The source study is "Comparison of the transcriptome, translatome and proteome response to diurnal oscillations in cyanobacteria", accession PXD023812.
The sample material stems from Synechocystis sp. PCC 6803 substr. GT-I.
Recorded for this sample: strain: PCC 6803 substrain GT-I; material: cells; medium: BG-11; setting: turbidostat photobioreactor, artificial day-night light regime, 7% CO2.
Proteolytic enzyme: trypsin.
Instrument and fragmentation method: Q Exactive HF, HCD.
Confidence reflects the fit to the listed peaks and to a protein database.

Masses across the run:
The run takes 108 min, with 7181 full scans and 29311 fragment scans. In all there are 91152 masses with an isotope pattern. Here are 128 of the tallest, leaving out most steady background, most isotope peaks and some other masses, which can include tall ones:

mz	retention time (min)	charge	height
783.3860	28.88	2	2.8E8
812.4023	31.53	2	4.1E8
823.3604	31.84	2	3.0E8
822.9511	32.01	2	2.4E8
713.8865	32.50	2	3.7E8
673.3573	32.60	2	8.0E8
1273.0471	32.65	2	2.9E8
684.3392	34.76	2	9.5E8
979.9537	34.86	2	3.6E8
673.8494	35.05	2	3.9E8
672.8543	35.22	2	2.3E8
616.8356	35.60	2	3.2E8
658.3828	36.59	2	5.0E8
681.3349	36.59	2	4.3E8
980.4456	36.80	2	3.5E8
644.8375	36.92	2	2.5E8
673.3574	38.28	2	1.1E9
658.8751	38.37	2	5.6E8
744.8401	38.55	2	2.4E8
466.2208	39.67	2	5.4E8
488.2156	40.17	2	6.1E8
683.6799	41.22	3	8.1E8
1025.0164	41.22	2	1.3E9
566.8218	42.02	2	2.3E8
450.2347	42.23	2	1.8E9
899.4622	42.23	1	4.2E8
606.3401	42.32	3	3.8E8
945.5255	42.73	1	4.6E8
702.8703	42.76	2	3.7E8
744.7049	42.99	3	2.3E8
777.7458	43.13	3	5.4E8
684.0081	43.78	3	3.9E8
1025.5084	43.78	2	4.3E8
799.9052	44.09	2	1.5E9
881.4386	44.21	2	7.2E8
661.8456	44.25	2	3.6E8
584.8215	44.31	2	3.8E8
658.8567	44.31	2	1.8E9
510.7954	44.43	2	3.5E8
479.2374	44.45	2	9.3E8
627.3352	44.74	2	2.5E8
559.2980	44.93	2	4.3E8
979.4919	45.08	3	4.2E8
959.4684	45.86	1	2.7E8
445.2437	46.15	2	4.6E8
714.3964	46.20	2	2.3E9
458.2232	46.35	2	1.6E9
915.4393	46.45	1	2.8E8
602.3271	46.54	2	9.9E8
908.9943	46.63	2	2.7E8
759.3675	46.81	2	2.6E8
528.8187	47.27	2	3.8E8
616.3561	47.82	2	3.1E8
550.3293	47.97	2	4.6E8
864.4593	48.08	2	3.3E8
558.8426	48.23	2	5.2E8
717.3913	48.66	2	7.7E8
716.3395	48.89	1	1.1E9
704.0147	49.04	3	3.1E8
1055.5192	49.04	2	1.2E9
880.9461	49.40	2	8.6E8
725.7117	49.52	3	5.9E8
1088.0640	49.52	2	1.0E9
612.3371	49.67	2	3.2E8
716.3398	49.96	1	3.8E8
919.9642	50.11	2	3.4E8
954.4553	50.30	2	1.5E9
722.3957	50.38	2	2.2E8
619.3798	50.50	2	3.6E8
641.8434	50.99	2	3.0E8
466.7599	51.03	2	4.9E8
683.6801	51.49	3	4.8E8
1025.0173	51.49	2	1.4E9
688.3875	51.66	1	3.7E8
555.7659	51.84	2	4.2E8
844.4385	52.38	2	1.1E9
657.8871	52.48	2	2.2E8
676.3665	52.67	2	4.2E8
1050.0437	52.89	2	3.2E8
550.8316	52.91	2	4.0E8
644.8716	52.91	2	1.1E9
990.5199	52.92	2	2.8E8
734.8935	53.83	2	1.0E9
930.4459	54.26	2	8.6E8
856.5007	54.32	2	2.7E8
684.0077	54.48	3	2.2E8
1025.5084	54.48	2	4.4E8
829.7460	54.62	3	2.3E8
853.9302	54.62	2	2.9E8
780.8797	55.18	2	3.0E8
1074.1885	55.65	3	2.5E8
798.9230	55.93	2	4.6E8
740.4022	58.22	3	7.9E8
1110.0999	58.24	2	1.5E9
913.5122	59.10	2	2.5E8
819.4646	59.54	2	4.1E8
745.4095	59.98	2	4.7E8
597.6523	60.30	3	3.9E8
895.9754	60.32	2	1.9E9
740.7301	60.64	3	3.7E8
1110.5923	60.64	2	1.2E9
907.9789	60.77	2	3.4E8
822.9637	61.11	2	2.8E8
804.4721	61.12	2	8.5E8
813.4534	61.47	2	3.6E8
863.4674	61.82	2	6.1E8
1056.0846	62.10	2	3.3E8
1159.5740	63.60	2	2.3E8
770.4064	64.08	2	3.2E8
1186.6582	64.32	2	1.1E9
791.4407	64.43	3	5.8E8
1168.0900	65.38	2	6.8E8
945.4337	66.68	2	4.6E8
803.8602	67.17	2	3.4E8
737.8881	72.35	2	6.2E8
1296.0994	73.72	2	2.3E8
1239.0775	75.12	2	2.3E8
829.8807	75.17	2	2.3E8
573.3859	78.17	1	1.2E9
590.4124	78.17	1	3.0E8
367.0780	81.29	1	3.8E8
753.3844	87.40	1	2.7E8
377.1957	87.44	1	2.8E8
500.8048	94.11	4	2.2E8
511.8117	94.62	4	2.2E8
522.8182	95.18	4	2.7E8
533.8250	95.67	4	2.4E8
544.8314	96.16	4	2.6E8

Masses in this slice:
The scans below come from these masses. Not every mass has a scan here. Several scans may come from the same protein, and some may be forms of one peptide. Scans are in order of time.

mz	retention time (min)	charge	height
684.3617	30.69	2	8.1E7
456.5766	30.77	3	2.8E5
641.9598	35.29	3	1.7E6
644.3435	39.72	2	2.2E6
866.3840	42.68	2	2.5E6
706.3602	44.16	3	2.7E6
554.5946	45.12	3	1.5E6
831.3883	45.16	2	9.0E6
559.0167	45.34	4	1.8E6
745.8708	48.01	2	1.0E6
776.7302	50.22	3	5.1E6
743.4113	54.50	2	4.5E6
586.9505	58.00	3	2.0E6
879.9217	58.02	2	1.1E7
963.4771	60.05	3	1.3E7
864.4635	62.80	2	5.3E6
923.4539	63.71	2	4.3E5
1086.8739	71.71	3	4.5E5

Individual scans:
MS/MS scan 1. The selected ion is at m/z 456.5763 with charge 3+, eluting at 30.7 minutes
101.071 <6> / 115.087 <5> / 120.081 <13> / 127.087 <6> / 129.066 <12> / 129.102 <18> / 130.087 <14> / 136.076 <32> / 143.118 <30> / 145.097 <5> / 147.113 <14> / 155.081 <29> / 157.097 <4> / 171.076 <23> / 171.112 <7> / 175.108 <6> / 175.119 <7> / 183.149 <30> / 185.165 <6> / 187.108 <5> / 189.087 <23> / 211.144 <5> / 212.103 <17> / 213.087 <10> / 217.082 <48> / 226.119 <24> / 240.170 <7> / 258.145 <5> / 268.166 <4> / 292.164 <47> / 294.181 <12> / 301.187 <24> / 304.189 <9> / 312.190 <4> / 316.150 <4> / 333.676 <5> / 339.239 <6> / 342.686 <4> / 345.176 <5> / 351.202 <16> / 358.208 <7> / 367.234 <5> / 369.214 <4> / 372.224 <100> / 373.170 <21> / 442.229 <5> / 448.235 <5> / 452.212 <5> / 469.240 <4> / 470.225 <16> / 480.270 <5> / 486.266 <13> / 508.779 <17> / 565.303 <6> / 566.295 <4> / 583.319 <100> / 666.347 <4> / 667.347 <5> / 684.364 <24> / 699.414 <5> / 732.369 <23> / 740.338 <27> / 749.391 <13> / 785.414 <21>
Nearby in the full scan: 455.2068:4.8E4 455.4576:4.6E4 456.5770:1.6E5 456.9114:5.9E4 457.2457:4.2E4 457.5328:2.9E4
Proposed peptide: TDVGPITTPNPQK
Est. probability: 99%
Annotation: 101.071 = imm. Q, 127.087 = GP-28 internal, 129.102 = y1-18, 130.087 = y1-17, 147.113 = y1, 155.081 = GP internal, 157.097 = VG internal, 183.149 = PI-28 internal, 189.087 = a2, 211.144 = PI internal, 212.103 = PN internal, 217.082 = b2, 226.119 = PQ internal, 258.145 = y2-17, 268.166 = GPI internal, 292.164 = y5^2+, 294.181 = PIT-18 internal, 312.190 = PIT internal, 316.150 = b3, 333.676 = y6-18^2+, 342.686 = y6^2+, 345.176 = a4, 367.234 = VGPI internal, 369.214 = GPIT internal, 372.224 = y3, 373.170 = b4, 442.229 = a5, 452.212 = b5-18, 469.240 = y4-17, 470.225 = b5, 486.266 = y4, 565.303 = b6-18, 566.295 = y5-17, 666.347 = b7-18, 667.347 = y6-17, 684.364 = b7, 785.414 = b8

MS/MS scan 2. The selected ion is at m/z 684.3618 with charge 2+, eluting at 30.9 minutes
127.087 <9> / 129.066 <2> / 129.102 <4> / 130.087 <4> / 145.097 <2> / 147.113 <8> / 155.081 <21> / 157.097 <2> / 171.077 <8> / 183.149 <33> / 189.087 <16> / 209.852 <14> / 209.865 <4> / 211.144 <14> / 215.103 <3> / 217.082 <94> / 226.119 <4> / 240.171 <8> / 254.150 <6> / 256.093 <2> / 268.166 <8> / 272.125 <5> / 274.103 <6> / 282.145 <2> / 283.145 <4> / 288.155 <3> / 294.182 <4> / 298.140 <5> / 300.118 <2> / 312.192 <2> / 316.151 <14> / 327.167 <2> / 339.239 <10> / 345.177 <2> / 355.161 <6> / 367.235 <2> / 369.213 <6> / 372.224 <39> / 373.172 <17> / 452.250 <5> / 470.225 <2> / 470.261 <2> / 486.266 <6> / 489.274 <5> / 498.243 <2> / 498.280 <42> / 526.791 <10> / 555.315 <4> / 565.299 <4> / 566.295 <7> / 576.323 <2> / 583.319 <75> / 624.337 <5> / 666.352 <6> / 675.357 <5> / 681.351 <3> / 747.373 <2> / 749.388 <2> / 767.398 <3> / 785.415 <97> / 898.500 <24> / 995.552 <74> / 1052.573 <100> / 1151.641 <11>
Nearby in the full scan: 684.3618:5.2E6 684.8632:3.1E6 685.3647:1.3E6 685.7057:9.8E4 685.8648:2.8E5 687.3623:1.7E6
The same neutral mass as scan 1, in a different charge state and at about the same time. Shared peaks include scan 1's b2, b3, b4, b5, y1, y3 and y4.
Proposed peptide: TDVGPITTPNPQK
Est. probability: 99%
Annotation: 127.087 = GP-28 internal, 129.102 = y1-18, 130.087 = y1-17, 147.113 = y1, 155.081 = GP internal, 157.097 = VG internal, 183.149 = PI-28 internal, 189.087 = a2, 211.144 = PI internal, 215.103 = DV internal, 217.082 = b2, 226.119 = PQ internal, 254.150 = VGP internal, 268.166 = GPI internal, 272.125 = DVG internal, 288.155 = a3, 294.182 = PIT-18 internal, 298.140 = b3-18, 312.192 = PIT internal, 316.151 = b3, 345.177 = a4, 355.161 = b4-18, 367.235 = VGPI internal, 369.213 = GPIT internal, 372.224 = y3, 373.172 = b4, 470.225 = b5, 486.266 = y4, 489.274 = y9-18^2+, 498.280 = y9^2+, 526.791 = y10^2+, 565.299 = b6-18, 566.295 = y5-17, 576.323 = y11^2+, 624.337 = PITTPN internal, 666.352 = b7-18, 675.357 = precursor-18^2+, 767.398 = b8-18, 898.500 = y8, 995.552 = y9, 1052.573 = y10, 1151.641 = y11

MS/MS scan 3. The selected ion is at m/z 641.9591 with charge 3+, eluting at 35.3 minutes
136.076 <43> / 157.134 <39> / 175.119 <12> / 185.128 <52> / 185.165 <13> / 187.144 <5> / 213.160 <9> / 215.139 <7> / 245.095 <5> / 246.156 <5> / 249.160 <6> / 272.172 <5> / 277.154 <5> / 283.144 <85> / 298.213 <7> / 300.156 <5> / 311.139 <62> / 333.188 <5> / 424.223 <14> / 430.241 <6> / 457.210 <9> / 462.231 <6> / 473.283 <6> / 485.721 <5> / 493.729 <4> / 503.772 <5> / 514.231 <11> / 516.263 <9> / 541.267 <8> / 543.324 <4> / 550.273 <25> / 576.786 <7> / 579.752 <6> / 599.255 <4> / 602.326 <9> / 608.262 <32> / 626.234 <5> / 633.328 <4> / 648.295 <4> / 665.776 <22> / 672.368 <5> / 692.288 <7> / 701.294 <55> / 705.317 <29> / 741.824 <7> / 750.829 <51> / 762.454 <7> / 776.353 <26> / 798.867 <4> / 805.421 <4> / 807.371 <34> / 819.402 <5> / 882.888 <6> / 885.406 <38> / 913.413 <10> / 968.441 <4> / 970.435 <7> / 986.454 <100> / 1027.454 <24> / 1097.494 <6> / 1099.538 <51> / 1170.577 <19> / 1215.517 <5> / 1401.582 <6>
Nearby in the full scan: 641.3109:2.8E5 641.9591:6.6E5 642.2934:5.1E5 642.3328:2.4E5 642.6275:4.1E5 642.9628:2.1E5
Proposed peptide: FYIVADGMGGHAGGEEASR
Est. probability: 99%
Annotation: 136.076 = imm. Y, 175.119 = y1, 185.165 = IV-28 internal, 213.160 = IV internal, 249.160 = YI-28 internal, 277.154 = YI internal, 283.144 = a2, 311.139 = b2, 333.188 = y3, 424.223 = b3, 457.210 = y9^2+, 462.231 = y4, 485.721 = y10^2+, 514.231 = y11^2+, 579.752 = y12^2+, 599.255 = y13-18^2+, 608.262 = y13^2+, 648.295 = y6, 665.776 = y14^2+, 692.288 = y15-18^2+, 701.294 = y15^2+, 705.317 = y7, 741.824 = y16-18^2+, 750.829 = y16^2+, 776.353 = y8, 807.371 = y17^2+, 913.413 = y9, 970.435 = y10, 1027.454 = y11, 1215.517 = y13, 1401.582 = y15

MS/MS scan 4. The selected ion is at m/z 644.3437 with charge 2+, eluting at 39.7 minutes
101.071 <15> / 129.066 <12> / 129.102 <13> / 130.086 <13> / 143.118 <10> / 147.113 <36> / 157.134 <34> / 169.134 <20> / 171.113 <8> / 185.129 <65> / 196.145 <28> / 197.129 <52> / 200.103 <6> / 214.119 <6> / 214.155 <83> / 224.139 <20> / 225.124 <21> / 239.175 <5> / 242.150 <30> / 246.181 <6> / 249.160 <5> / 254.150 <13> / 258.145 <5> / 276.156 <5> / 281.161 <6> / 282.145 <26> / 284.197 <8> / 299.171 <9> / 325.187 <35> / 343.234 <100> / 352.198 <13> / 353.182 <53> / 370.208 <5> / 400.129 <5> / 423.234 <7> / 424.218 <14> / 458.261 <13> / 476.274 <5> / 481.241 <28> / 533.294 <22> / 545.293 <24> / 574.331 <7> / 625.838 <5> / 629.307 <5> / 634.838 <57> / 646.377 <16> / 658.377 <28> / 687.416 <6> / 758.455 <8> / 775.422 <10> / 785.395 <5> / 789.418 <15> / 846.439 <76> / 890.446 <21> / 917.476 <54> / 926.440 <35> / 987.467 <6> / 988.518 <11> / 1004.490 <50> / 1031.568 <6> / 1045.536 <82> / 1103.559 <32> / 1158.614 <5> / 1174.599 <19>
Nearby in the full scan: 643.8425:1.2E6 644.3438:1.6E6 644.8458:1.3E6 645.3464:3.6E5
Proposed peptide: IAVNDELGSLEK
Est. probability: 99%
Annotation: 129.102 = y1-18, 130.086 = y1-17, 147.113 = y1, 157.134 = a2, 185.129 = b2, 258.145 = y2-18, 276.156 = y2, 284.197 = b3, 458.261 = y4-18, 476.274 = y4, 533.294 = y5, 646.377 = y6, 775.422 = y7, 890.446 = y8, 987.467 = y9-17, 1004.490 = y9, 1103.559 = y10, 1174.599 = y11
Another precursor seems to contribute: QLGAAGMLSDPVK [z=2] - 242.150 = b2, 246.181 = y2, 299.171 = b3, 343.234 = y3, 370.208 = b4, 545.293 = y5, 629.307 = b7, 658.377 = y6, 789.418 = y7, 846.439 = y8, 917.476 = y9, 988.518 = y10, 1045.536 = y11, 1158.614 = y12

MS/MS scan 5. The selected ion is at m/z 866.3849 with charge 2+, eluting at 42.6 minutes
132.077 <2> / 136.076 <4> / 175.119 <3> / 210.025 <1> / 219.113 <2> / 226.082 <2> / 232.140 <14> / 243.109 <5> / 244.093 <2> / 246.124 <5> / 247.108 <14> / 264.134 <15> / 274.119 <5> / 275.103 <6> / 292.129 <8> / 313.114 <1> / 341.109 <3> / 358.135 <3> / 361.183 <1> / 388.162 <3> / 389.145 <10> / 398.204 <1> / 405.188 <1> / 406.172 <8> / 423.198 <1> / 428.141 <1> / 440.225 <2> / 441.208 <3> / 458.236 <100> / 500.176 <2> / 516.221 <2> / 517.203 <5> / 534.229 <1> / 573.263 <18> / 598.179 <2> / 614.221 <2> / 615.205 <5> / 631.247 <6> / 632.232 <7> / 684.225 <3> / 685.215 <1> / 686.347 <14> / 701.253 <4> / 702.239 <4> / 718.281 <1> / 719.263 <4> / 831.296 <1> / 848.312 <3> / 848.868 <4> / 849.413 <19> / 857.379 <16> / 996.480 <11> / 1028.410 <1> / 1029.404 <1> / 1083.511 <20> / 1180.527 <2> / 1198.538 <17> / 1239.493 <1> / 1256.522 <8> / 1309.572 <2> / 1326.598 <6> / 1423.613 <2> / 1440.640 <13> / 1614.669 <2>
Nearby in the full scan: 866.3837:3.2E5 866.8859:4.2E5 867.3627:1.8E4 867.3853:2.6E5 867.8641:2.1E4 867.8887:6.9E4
Proposed peptide: QYNQDSFYLDPEGR
Est. probability: 99%
Annotation: 136.076 = imm. Y, 175.119 = y1, 232.140 = y2, 243.109 = NQ internal, 244.093 = QD internal, 264.134 = a2, 274.119 = b2-18, 275.103 = b2-17, 292.129 = b2, 358.135 = NQD internal, 361.183 = y3, 388.162 = b3-18, 389.145 = b3-17, 406.172 = b3, 440.225 = y4-18, 441.208 = y4-17, 458.236 = y4, 516.221 = b4-18, 517.203 = b4-17, 534.229 = b4, 573.263 = y5, 631.247 = b5-18, 632.232 = b5-17, 686.347 = y6, 718.281 = b6-18, 719.263 = b6-17, 849.413 = y7, 857.379 = precursor-18^2+, 996.480 = y8, 1028.410 = b8-18, 1029.404 = b8-17, 1083.511 = y9, 1180.527 = y10-18, 1198.538 = y10, 1256.522 = b10-18, 1309.572 = y11-17, 1326.598 = y11, 1423.613 = y12-17, 1440.640 = y12

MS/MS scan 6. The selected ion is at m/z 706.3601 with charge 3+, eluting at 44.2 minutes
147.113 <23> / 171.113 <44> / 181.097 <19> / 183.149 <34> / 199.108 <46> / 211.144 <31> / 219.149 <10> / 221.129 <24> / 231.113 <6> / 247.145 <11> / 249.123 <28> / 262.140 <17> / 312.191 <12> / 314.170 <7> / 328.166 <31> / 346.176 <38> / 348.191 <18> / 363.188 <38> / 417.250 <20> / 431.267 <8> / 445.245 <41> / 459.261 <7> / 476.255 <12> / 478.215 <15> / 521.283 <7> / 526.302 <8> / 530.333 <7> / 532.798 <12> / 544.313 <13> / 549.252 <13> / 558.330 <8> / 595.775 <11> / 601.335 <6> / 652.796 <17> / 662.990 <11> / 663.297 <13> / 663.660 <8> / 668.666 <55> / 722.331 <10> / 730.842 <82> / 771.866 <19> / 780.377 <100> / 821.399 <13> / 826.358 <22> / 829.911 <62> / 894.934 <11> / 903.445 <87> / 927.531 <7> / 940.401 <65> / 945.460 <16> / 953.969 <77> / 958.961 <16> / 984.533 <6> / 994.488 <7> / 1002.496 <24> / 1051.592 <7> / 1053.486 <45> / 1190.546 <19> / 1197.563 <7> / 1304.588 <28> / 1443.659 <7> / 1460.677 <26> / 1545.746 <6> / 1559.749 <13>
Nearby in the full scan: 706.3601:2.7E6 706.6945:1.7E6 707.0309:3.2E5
Proposed peptide: IPTFVVGVNHLNYNADTDK
Est. probability: 99%
Annotation: 147.113 = y1, 171.113 = PT-28 internal, 181.097 = PT-18 internal, 183.149 = a2, 199.108 = PT internal, 211.144 = b2, 219.149 = FV-28 internal, 221.129 = TF-28 internal, 231.113 = TF-18 internal, 247.145 = FV internal, 249.123 = TF internal, 262.140 = y2, 312.191 = b3, 328.166 = PTF-18 internal, 346.176 = PTF internal, 348.191 = TFV internal, 363.188 = y3, 431.267 = a4, 445.245 = PTFV internal, 459.261 = b4, 478.215 = y4, 530.333 = a5, 532.798 = b10^2+, 544.313 = PTFVV internal, 549.252 = y5, 558.330 = b5, 595.775 = y10^2+, 601.335 = PTFVVG internal, 652.796 = y11^2+, 663.297 = y6, 668.666 = y18^3+, 722.331 = y13-17^2+, 730.842 = y13^2+, 771.866 = y14-17^2+, 780.377 = y14^2+, 821.399 = y15-17^2+, 826.358 = y7, 829.911 = y15^2+, 894.934 = y16-17^2+, 903.445 = y16^2+, 927.531 = b9, 940.401 = y8, 945.460 = y17-17^2+, 953.969 = y17^2+, 1002.496 = y18^2+, 1053.486 = y9, 1190.546 = y10, 1304.588 = y11, 1443.659 = y13-17, 1460.677 = y13, 1559.749 = y14

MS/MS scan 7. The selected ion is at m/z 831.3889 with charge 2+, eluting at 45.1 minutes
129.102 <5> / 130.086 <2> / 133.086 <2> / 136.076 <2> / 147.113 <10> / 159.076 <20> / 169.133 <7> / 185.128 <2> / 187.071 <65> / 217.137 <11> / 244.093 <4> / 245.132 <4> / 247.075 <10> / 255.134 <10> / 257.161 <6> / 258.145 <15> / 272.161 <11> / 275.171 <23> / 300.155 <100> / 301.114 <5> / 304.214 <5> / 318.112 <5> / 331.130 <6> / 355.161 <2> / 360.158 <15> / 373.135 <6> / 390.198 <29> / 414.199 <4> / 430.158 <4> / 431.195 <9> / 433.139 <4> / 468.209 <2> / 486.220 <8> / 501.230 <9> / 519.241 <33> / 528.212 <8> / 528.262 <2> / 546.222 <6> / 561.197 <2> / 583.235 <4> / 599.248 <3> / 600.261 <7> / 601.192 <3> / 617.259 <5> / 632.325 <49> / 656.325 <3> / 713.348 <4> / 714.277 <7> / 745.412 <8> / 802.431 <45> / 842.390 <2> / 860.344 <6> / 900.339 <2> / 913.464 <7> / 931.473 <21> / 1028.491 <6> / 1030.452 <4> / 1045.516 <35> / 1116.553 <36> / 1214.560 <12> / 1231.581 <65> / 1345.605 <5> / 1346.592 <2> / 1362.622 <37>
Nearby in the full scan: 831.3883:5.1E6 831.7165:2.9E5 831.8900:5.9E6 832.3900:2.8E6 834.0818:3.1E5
Proposed peptide: DALMDANEGILEDQK
Est. probability: 99%
Annotation: 129.102 = y1-18, 130.086 = y1-17, 147.113 = y1, 159.076 = a2, 185.128 = AL internal, 187.071 = b2, 217.137 = LM-28 internal, 244.093 = NE internal, 245.132 = LM internal, 247.075 = MD internal, 257.161 = y2-18, 258.145 = y2-17, 272.161 = a3, 275.171 = y2, 300.155 = b3, 301.114 = DAN internal, 318.112 = MDA internal, 360.158 = LMD internal, 373.135 = EDQ internal, 390.198 = y3, 414.199 = NEGI internal, 430.158 = DANE internal, 431.195 = b4, 486.220 = LEDQ internal, 501.230 = y4-18, 519.241 = y4, 528.212 = b5-18, 546.222 = b5, 599.248 = b6-18, 617.259 = b6, 632.325 = y5, 714.277 = b7-17, 745.412 = y6, 802.431 = y7, 860.344 = b8, 900.339 = b9-17, 913.464 = y8-18, 931.473 = y8, 1028.491 = y9-17, 1030.452 = b10, 1045.516 = y9, 1116.553 = y10, 1214.560 = y11-17, 1231.581 = y11, 1345.605 = y12-17, 1362.622 = y12

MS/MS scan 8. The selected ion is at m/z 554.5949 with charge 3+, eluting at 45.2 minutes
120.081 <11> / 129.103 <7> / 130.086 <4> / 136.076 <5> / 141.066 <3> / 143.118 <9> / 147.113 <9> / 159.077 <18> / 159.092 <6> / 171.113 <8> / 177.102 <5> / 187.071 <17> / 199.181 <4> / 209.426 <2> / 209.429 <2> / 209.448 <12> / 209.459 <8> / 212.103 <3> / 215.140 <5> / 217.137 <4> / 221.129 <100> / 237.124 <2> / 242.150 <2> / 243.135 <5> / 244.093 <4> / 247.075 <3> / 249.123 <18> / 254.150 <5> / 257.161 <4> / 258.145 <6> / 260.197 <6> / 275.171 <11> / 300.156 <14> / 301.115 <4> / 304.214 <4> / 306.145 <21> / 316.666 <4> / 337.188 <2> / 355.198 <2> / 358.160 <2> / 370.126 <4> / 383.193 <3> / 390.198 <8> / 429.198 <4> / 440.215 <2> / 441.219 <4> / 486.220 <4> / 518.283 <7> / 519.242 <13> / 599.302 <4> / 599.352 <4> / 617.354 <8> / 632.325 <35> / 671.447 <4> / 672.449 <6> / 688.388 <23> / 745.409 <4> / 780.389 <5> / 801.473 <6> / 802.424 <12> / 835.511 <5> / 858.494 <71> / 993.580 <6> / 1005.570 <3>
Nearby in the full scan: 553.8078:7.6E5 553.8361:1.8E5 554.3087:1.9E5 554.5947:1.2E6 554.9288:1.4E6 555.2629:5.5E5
The same neutral mass as scan 7, in a different charge state and at about the same time. The peaks in common include scan 7's b3, y1, y2, y3, y4, y5, y6 and y7.
Proposed peptide: DALMDANEGILEDQK
Est. probability: 99%
Annotation: 129.103 = y1-18, 130.086 = y1-17, 147.113 = y1, 159.077 = a2, 187.071 = b2, 257.161 = y2-18, 258.145 = y2-17, 275.171 = y2, 300.156 = b3, 301.115 = DAN internal, 316.666 = y5^2+, 358.160 = LED internal, 390.198 = y3, 486.220 = LEDQ internal, 519.242 = y4, 632.325 = y5, 745.409 = y6, 802.424 = y7
Another precursor seems to contribute: TFGLAVEEIK [z=2] - 249.123 = b2, 260.197 = y2, 306.145 = b3, 518.283 = y4, 617.354 = y5, 688.388 = y6, 801.473 = y7, 858.494 = y8

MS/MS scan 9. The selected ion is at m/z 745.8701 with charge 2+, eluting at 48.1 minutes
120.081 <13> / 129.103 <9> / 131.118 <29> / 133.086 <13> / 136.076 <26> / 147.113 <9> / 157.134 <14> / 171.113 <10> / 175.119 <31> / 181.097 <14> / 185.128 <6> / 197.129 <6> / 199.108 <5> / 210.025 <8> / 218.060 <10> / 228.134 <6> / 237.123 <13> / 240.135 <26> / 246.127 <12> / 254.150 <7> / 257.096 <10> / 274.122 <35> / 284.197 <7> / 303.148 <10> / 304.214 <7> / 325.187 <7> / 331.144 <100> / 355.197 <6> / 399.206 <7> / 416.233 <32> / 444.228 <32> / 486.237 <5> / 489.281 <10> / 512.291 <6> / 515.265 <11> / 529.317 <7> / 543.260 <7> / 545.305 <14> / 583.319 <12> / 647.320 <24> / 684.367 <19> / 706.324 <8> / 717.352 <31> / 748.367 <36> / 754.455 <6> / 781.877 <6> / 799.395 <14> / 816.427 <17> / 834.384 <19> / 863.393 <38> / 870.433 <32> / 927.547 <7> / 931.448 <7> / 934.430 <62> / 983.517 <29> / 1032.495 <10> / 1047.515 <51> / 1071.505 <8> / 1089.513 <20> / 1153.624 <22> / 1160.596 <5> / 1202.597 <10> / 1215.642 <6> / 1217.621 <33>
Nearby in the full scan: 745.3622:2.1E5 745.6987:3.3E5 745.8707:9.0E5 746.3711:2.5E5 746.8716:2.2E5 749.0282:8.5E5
Proposed peptide: LC(+57.02)GLLADTPLM(+15.99)DR
Est. probability: 99%
Annotation: 157.134 = LA-28 internal, 171.113 = GL internal, 175.119 = y1, 181.097 = TP-18 internal, 185.128 = LA internal, 199.108 = TP internal, 218.060 = C(+57.02)G internal, 246.127 = a2, 274.122 = b2, 284.197 = GLL internal, 303.148 = a3, 331.144 = b3, 416.233 = a4, 444.228 = b4, 583.319 = y5-64, 647.320 = y5, 684.367 = y6-64, 748.367 = y6, 799.395 = y7-64, 863.393 = y7, 870.433 = y8-64, 934.430 = y8, 983.517 = y9-64, 1047.515 = y9, 1153.624 = y11-64, 1160.596 = y10, 1217.621 = y11

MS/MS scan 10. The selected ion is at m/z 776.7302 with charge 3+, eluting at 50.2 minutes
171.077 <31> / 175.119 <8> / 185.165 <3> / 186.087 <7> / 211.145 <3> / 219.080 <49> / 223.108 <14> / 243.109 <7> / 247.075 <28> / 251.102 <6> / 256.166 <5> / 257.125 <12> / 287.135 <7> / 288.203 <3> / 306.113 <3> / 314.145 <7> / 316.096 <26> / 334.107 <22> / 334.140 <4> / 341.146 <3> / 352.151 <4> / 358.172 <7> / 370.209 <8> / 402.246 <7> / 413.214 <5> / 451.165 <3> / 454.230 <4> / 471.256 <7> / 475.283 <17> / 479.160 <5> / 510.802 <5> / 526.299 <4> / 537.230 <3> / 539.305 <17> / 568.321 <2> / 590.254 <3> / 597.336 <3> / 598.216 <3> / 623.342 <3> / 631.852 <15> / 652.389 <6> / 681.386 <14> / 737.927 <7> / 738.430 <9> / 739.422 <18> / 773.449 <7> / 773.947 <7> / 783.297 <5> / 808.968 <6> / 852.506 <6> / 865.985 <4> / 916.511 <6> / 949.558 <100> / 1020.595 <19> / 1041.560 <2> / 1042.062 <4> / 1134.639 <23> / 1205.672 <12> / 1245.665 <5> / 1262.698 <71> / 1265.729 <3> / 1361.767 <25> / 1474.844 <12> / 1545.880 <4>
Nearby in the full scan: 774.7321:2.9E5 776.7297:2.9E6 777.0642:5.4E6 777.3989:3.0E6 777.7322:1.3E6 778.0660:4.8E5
Proposed peptide: DMSYTNAALVGANAPLSLHNLR
Est. probability: 99%
Annotation: 175.119 = y1, 186.087 = NA internal, 211.145 = PL internal, 219.080 = a2, 223.108 = SY-28 internal, 243.109 = GAN internal, 247.075 = b2, 251.102 = SY internal, 256.166 = AAL internal, 257.125 = NAA internal, 287.135 = TNA internal, 288.203 = y2, 306.113 = a3, 314.145 = GANA internal, 316.096 = b3-18, 334.107 = b3, 334.140 = SYT-18 internal, 352.151 = SYT internal, 358.172 = TNAA internal, 370.209 = NAAL internal, 402.246 = y3, 475.283 = y8^2+, 479.160 = b4-18, 510.802 = y9^2+, 539.305 = y4, 598.216 = b5, 623.342 = y12-17^2+, 631.852 = y12^2+, 652.389 = y5, 681.386 = y13^2+, 737.927 = y14^2+, 738.430 = y14^2+ M+1, 739.422 = y6, 773.449 = y15^2+, 773.947 = y15^2+ M+1, 783.297 = b7, 808.968 = y16^2+, 852.506 = y7, 865.985 = y17^2+, 916.511 = y18^2+, 949.558 = y8, 1020.595 = y9, 1041.560 = y20^2+, 1042.062 = y20^2+ M+1, 1134.639 = y10, 1205.672 = y11, 1245.665 = y12-17, 1262.698 = y12, 1361.767 = y13, 1474.844 = y14, 1545.880 = y15

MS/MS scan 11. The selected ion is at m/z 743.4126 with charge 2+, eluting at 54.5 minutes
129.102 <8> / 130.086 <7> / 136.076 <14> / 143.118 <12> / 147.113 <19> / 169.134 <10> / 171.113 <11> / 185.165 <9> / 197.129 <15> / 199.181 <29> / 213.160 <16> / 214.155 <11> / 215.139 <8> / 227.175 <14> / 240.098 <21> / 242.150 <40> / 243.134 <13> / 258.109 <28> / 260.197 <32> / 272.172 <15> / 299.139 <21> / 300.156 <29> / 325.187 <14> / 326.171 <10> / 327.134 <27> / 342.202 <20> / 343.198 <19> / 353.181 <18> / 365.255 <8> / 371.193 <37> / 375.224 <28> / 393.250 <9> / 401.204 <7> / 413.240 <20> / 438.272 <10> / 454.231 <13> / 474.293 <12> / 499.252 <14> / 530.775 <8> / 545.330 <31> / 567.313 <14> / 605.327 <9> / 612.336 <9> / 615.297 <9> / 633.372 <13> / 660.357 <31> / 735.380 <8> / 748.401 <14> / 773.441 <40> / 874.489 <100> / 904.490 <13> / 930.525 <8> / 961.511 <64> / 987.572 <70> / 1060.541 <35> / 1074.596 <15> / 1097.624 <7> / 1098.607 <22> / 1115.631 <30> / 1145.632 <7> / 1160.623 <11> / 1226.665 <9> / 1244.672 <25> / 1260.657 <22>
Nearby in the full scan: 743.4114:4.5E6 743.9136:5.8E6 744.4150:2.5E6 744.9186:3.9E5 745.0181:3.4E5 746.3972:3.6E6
Proposed peptide: AGIEQLTLDAVDLK
Est. probability: 99%
Annotation: 129.102 = y1-18, 130.086 = y1-17, 143.118 = GI-28 internal, 147.113 = y1, 171.113 = GI internal, 197.129 = LT-18 internal, 214.155 = a3, 215.139 = LT internal, 240.098 = EQ-18 internal, 242.150 = b3, 243.134 = IE internal, 258.109 = EQ internal, 260.197 = y2, 300.156 = GIE internal, 343.198 = a4, 353.181 = b4-18, 371.193 = b4, 375.224 = y3, 401.204 = TLDA internal, 474.293 = y4, 499.252 = b5, 545.330 = y5, 612.336 = b6, 660.357 = y6, 773.441 = y7, 874.489 = y8, 987.572 = y9, 1097.624 = y10-18, 1098.607 = y10-17, 1115.631 = y10, 1226.665 = y11-18, 1244.672 = y11

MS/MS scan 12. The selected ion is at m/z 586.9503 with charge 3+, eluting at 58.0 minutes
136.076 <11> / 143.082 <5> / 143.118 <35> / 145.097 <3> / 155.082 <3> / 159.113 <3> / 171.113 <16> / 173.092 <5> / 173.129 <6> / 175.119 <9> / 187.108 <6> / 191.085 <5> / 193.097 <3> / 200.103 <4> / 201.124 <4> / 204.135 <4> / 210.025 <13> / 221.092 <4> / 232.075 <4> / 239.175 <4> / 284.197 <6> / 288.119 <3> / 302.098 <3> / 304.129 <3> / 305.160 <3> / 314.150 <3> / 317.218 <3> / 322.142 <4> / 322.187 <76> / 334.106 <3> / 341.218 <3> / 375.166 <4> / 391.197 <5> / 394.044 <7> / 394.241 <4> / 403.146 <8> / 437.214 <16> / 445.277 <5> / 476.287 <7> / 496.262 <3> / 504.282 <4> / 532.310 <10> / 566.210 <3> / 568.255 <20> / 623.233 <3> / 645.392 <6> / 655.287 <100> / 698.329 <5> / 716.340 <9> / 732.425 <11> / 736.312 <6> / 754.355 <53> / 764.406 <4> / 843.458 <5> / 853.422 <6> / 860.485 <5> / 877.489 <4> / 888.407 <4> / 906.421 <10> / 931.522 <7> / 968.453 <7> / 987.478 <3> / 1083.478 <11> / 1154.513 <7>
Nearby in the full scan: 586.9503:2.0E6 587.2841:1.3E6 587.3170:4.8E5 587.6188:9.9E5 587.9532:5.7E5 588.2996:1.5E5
Proposed peptide: GILGYTADDVVSMDFR
Est. probability: 99%
Annotation: 136.076 = imm. Y, 143.118 = a2, 145.097 = TA-28 internal, 155.082 = TA-18 internal, 159.113 = VS-28 internal, 171.113 = b2, 173.092 = TA internal, 175.119 = y1, 187.108 = VS internal, 193.097 = GY-28 internal, 221.092 = GY internal, 284.197 = b3, 288.119 = TAD internal, 302.098 = ADD internal, 304.129 = GYT-18 internal, 305.160 = y2-17, 322.142 = GYT internal, 322.187 = y2, 334.106 = SMD internal, 341.218 = b4, 403.146 = TADD internal, 437.214 = y3, 476.287 = a5, 504.282 = b5, 568.255 = y4, 655.287 = y5, 754.355 = y6, 853.422 = y7, 888.407 = b9-18, 906.421 = b9, 968.453 = y8, 987.478 = b10-18, 1083.478 = y9, 1154.513 = y10

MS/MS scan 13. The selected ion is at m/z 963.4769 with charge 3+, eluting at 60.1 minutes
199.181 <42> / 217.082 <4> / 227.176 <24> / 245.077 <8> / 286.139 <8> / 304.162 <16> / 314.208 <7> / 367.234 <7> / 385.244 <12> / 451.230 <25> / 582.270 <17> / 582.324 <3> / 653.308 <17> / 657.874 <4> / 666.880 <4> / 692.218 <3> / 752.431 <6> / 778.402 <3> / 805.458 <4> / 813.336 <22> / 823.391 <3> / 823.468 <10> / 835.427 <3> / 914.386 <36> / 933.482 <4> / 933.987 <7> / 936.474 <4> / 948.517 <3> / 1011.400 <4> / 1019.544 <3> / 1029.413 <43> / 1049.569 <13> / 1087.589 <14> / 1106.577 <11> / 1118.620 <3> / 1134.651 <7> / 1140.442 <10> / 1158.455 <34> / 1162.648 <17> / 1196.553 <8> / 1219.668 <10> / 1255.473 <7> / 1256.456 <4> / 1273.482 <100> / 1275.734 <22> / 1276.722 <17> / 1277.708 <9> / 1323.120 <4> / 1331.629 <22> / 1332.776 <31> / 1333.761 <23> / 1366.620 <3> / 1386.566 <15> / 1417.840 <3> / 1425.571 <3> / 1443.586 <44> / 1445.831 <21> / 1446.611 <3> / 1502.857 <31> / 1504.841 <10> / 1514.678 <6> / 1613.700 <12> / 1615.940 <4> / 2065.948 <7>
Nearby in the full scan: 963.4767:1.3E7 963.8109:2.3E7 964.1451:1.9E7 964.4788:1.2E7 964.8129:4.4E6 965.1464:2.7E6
Proposed peptide: LLSAISTHPELLGLGIDEDTC(+57.02)AMFER
Est. probability: 99%
Annotation: 199.181 = a2, 217.082 = DT internal, 227.176 = b2, 245.077 = DE internal, 286.139 = GID internal, 304.162 = y2, 314.208 = b3, 367.234 = b4-18, 385.244 = b4, 451.230 = y3, 582.270 = y4, 653.308 = y5, 657.874 = b13-18^2+, 666.880 = b13^2+, 805.458 = b8-18, 813.336 = y6, 823.468 = b8, 914.386 = y7, 1011.400 = y8-18, 1029.413 = y8, 1049.569 = b10, 1134.651 = a11, 1140.442 = y9-18, 1158.455 = y9, 1162.648 = b11, 1255.473 = y10-18, 1256.456 = y10-17, 1273.482 = y10, 1275.734 = b12, 1323.120 = y24-17^2+, 1331.629 = y24^2+, 1386.566 = y11, 1417.840 = a14, 1425.571 = y12-18, 1443.586 = y12, 1445.831 = b14, 1502.857 = b15, 1613.700 = y14, 1615.940 = b16, 2065.948 = y18

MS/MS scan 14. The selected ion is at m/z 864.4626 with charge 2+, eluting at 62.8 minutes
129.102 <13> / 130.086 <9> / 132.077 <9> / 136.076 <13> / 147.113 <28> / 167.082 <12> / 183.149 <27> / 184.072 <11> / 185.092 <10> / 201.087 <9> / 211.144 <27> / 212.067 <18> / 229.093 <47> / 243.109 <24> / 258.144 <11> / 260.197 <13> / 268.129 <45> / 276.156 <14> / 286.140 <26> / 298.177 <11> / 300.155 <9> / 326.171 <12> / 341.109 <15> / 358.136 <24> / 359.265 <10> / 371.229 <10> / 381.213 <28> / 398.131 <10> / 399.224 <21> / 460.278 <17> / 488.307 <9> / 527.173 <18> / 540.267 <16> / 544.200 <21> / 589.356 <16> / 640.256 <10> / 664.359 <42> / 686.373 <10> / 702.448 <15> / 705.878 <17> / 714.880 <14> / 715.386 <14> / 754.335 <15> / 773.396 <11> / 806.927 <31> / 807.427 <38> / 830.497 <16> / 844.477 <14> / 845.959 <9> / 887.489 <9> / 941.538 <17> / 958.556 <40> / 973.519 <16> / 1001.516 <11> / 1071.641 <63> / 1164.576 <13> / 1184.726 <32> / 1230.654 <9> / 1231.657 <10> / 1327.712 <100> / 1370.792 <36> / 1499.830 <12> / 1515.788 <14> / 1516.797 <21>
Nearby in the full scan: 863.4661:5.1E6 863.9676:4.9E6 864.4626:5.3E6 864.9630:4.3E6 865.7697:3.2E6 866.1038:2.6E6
Proposed peptide: NNEGEIIQQLTEVLK
Est. probability: 99%
Annotation: 129.102 = y1-18, 130.086 = y1-17, 147.113 = y1, 212.067 = b2-17, 229.093 = b2, 260.197 = y2, 300.155 = GEI internal, 341.109 = b3-17, 358.136 = b3, 359.265 = y3, 398.131 = b4-17, 488.307 = y4, 527.173 = b5-17, 544.200 = b5, 589.356 = y5, 640.256 = b6-17, 830.497 = y7, 941.538 = y8-17, 958.556 = y8, 1071.641 = y9, 1184.726 = y10, 1370.792 = y12, 1499.830 = y13
Another precursor seems to contribute: IPSTPGSLEAALEALEK [z=2] - 211.144 = b2, 276.156 = y2, 298.177 = b3, 399.224 = b4, 460.278 = y4, 844.477 = y8, 973.519 = y9, 1230.654 = y12, 1327.712 = y13, 1515.788 = y15

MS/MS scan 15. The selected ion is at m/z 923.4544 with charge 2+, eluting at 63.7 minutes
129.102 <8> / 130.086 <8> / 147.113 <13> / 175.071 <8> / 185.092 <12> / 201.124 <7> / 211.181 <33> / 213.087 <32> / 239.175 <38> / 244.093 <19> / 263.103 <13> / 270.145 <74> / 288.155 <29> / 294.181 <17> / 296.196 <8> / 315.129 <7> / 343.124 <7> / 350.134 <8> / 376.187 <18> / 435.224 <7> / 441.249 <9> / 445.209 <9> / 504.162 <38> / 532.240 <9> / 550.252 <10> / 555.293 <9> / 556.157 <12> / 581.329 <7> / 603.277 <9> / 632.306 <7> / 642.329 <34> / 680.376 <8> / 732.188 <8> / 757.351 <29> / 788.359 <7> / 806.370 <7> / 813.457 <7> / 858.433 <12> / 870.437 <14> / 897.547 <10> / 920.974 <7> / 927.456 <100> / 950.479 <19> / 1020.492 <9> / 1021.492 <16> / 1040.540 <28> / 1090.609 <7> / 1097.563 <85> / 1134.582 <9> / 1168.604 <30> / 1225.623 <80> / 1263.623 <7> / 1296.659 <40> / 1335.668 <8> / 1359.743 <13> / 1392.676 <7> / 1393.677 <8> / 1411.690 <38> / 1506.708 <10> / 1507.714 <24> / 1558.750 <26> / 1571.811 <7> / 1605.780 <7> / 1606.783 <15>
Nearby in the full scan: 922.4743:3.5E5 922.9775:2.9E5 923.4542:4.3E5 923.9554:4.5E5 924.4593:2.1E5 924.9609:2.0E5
Proposed peptide: SSIFDAGAGIGLN(+0.98)SNFFK
Est. probability: 99%
Annotation: 129.102 = y1-18, 130.086 = y1-17, 147.113 = y1, 175.071 = b2, 201.124 = SI internal, 244.093 = DAG internal, 263.103 = FD internal, 270.145 = b3-18, 288.155 = b3, 294.181 = y2, 315.129 = DAGA internal, 376.187 = IFD internal, 435.224 = b4, 441.249 = y3, 532.240 = b5-18, 550.252 = b5, 555.293 = y4, 603.277 = b6-18, 642.329 = y5, 757.351 = y6, 788.359 = b9-18, 806.370 = b9, 870.437 = y7, 927.456 = y8, 1040.540 = y9, 1097.563 = y10, 1168.604 = y11, 1225.623 = y12, 1296.659 = y13, 1393.677 = y14-18, 1411.690 = y14, 1558.750 = y15

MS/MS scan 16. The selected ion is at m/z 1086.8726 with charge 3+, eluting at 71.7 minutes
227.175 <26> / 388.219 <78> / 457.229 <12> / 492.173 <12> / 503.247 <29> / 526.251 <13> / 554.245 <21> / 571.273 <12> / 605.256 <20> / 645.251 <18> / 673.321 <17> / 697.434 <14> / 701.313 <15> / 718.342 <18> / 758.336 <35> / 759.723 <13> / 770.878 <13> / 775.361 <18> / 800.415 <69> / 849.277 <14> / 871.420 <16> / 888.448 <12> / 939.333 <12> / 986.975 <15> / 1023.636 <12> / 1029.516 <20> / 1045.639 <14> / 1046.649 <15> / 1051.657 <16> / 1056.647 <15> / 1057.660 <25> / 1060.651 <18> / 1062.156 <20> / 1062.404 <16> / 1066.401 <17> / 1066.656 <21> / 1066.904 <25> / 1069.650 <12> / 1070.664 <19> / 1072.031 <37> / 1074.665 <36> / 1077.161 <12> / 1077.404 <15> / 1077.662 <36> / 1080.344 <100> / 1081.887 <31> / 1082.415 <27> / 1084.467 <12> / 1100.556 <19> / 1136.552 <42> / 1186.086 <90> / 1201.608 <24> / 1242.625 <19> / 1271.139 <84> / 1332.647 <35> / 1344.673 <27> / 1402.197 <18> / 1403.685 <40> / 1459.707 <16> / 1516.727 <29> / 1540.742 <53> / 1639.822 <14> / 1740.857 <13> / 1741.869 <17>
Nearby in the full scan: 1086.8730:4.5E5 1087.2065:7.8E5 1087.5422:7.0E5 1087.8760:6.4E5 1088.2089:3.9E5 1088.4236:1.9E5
Proposed peptide: ILDDNFGIVEGLMTTVHAMTATQPTVDGPSK
Est. probability: 99%
Annotation: 227.175 = b2, 388.219 = y4, 457.229 = b4, 492.173 = DDNF internal, 503.247 = y5, 554.245 = b5-17, 571.273 = b5, 701.313 = b6-17, 718.342 = b6, 758.336 = b7-17, 770.878 = y15^2+, 775.361 = b7, 800.415 = y8, 871.420 = b8-17, 888.448 = b8, 986.975 = y19^2+, 1029.516 = y10, 1072.031 = y21^2+, 1100.556 = y11, 1136.552 = y22^2+, 1186.086 = y23^2+, 1201.608 = y12, 1242.625 = y24^2+, 1271.139 = y25^2+, 1332.647 = y13, 1344.673 = y26^2+, 1403.685 = y14, 1516.727 = y29^2+, 1540.742 = y15, 1639.822 = y16, 1740.857 = y17, 1741.869 = y17 M+1

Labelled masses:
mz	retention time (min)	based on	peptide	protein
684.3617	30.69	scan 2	TDVGPITTPNPQK	Slr0483 protein (Q55176)
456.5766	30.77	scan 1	TDVGPITTPNPQK	Slr0483 protein (Q55176)
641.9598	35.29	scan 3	FYIVADGMGGHAGGEEASR	Sll1771 protein (P73626)
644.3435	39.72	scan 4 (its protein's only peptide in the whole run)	IAVNDELGSLEK	rsmH (rests on one peptide)
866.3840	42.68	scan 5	QYNQDSFYLDPEGR	Sll1771 protein (P73626)
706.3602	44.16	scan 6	IPTFVVGVNHLNYNADTDK	gap1
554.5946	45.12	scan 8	DALMDANEGILEDQK	Sll1771 protein (P73626)
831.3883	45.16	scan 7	DALMDANEGILEDQK	Sll1771 protein (P73626)
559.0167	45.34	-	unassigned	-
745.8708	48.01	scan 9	LC(+57.02)GLLADTPLM(+15.99)DR	cphB
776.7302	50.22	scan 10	DMSYTNAALVGANAPLSLHNLR	cphB
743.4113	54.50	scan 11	AGIEQLTLDAVDLK	ape2
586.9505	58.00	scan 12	GILGYTADDVVSMDFR	gap1
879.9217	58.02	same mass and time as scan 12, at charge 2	GILGYTADDVVSMDFR	gap1
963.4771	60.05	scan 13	LLSAISTHPELLGLGIDEDTC(+57.02)AMFER	cphB
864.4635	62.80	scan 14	NNEGEIIQQLTEVLK	ape2
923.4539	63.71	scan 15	SSIFDAGAGIGLN(+0.98)SNFFK	gap1
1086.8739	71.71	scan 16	ILDDNFGIVEGLMTTVHAMTATQPTVDGPSK	gap1

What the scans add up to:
- Scans 3, 5, 7 and 8: 3 peptides of Sll1771 protein (sll1771, P73626). These scans cover residues 24-56 and 82-96 of its 254 residues.
- Scans 6, 12, 15 and 16: 4 peptides of Glyceraldehyde-3-phosphate dehydrogenase 1 (gap1, P49433). These scans cover residues 128-146, 164-194, 273-288 and 293-310 of its 339 residues.
- Scans 9, 10 and 13: 3 peptides of Cyanophycinase (cphB, P73832). These scans cover residues 104-116, 184-209 and 228-249 of its 271 residues.
- Scans 11 and 14: 2 peptides of Aminopeptidase N (ape2, P74527). These scans cover residues 62-75 and 683-697 of its 869 residues.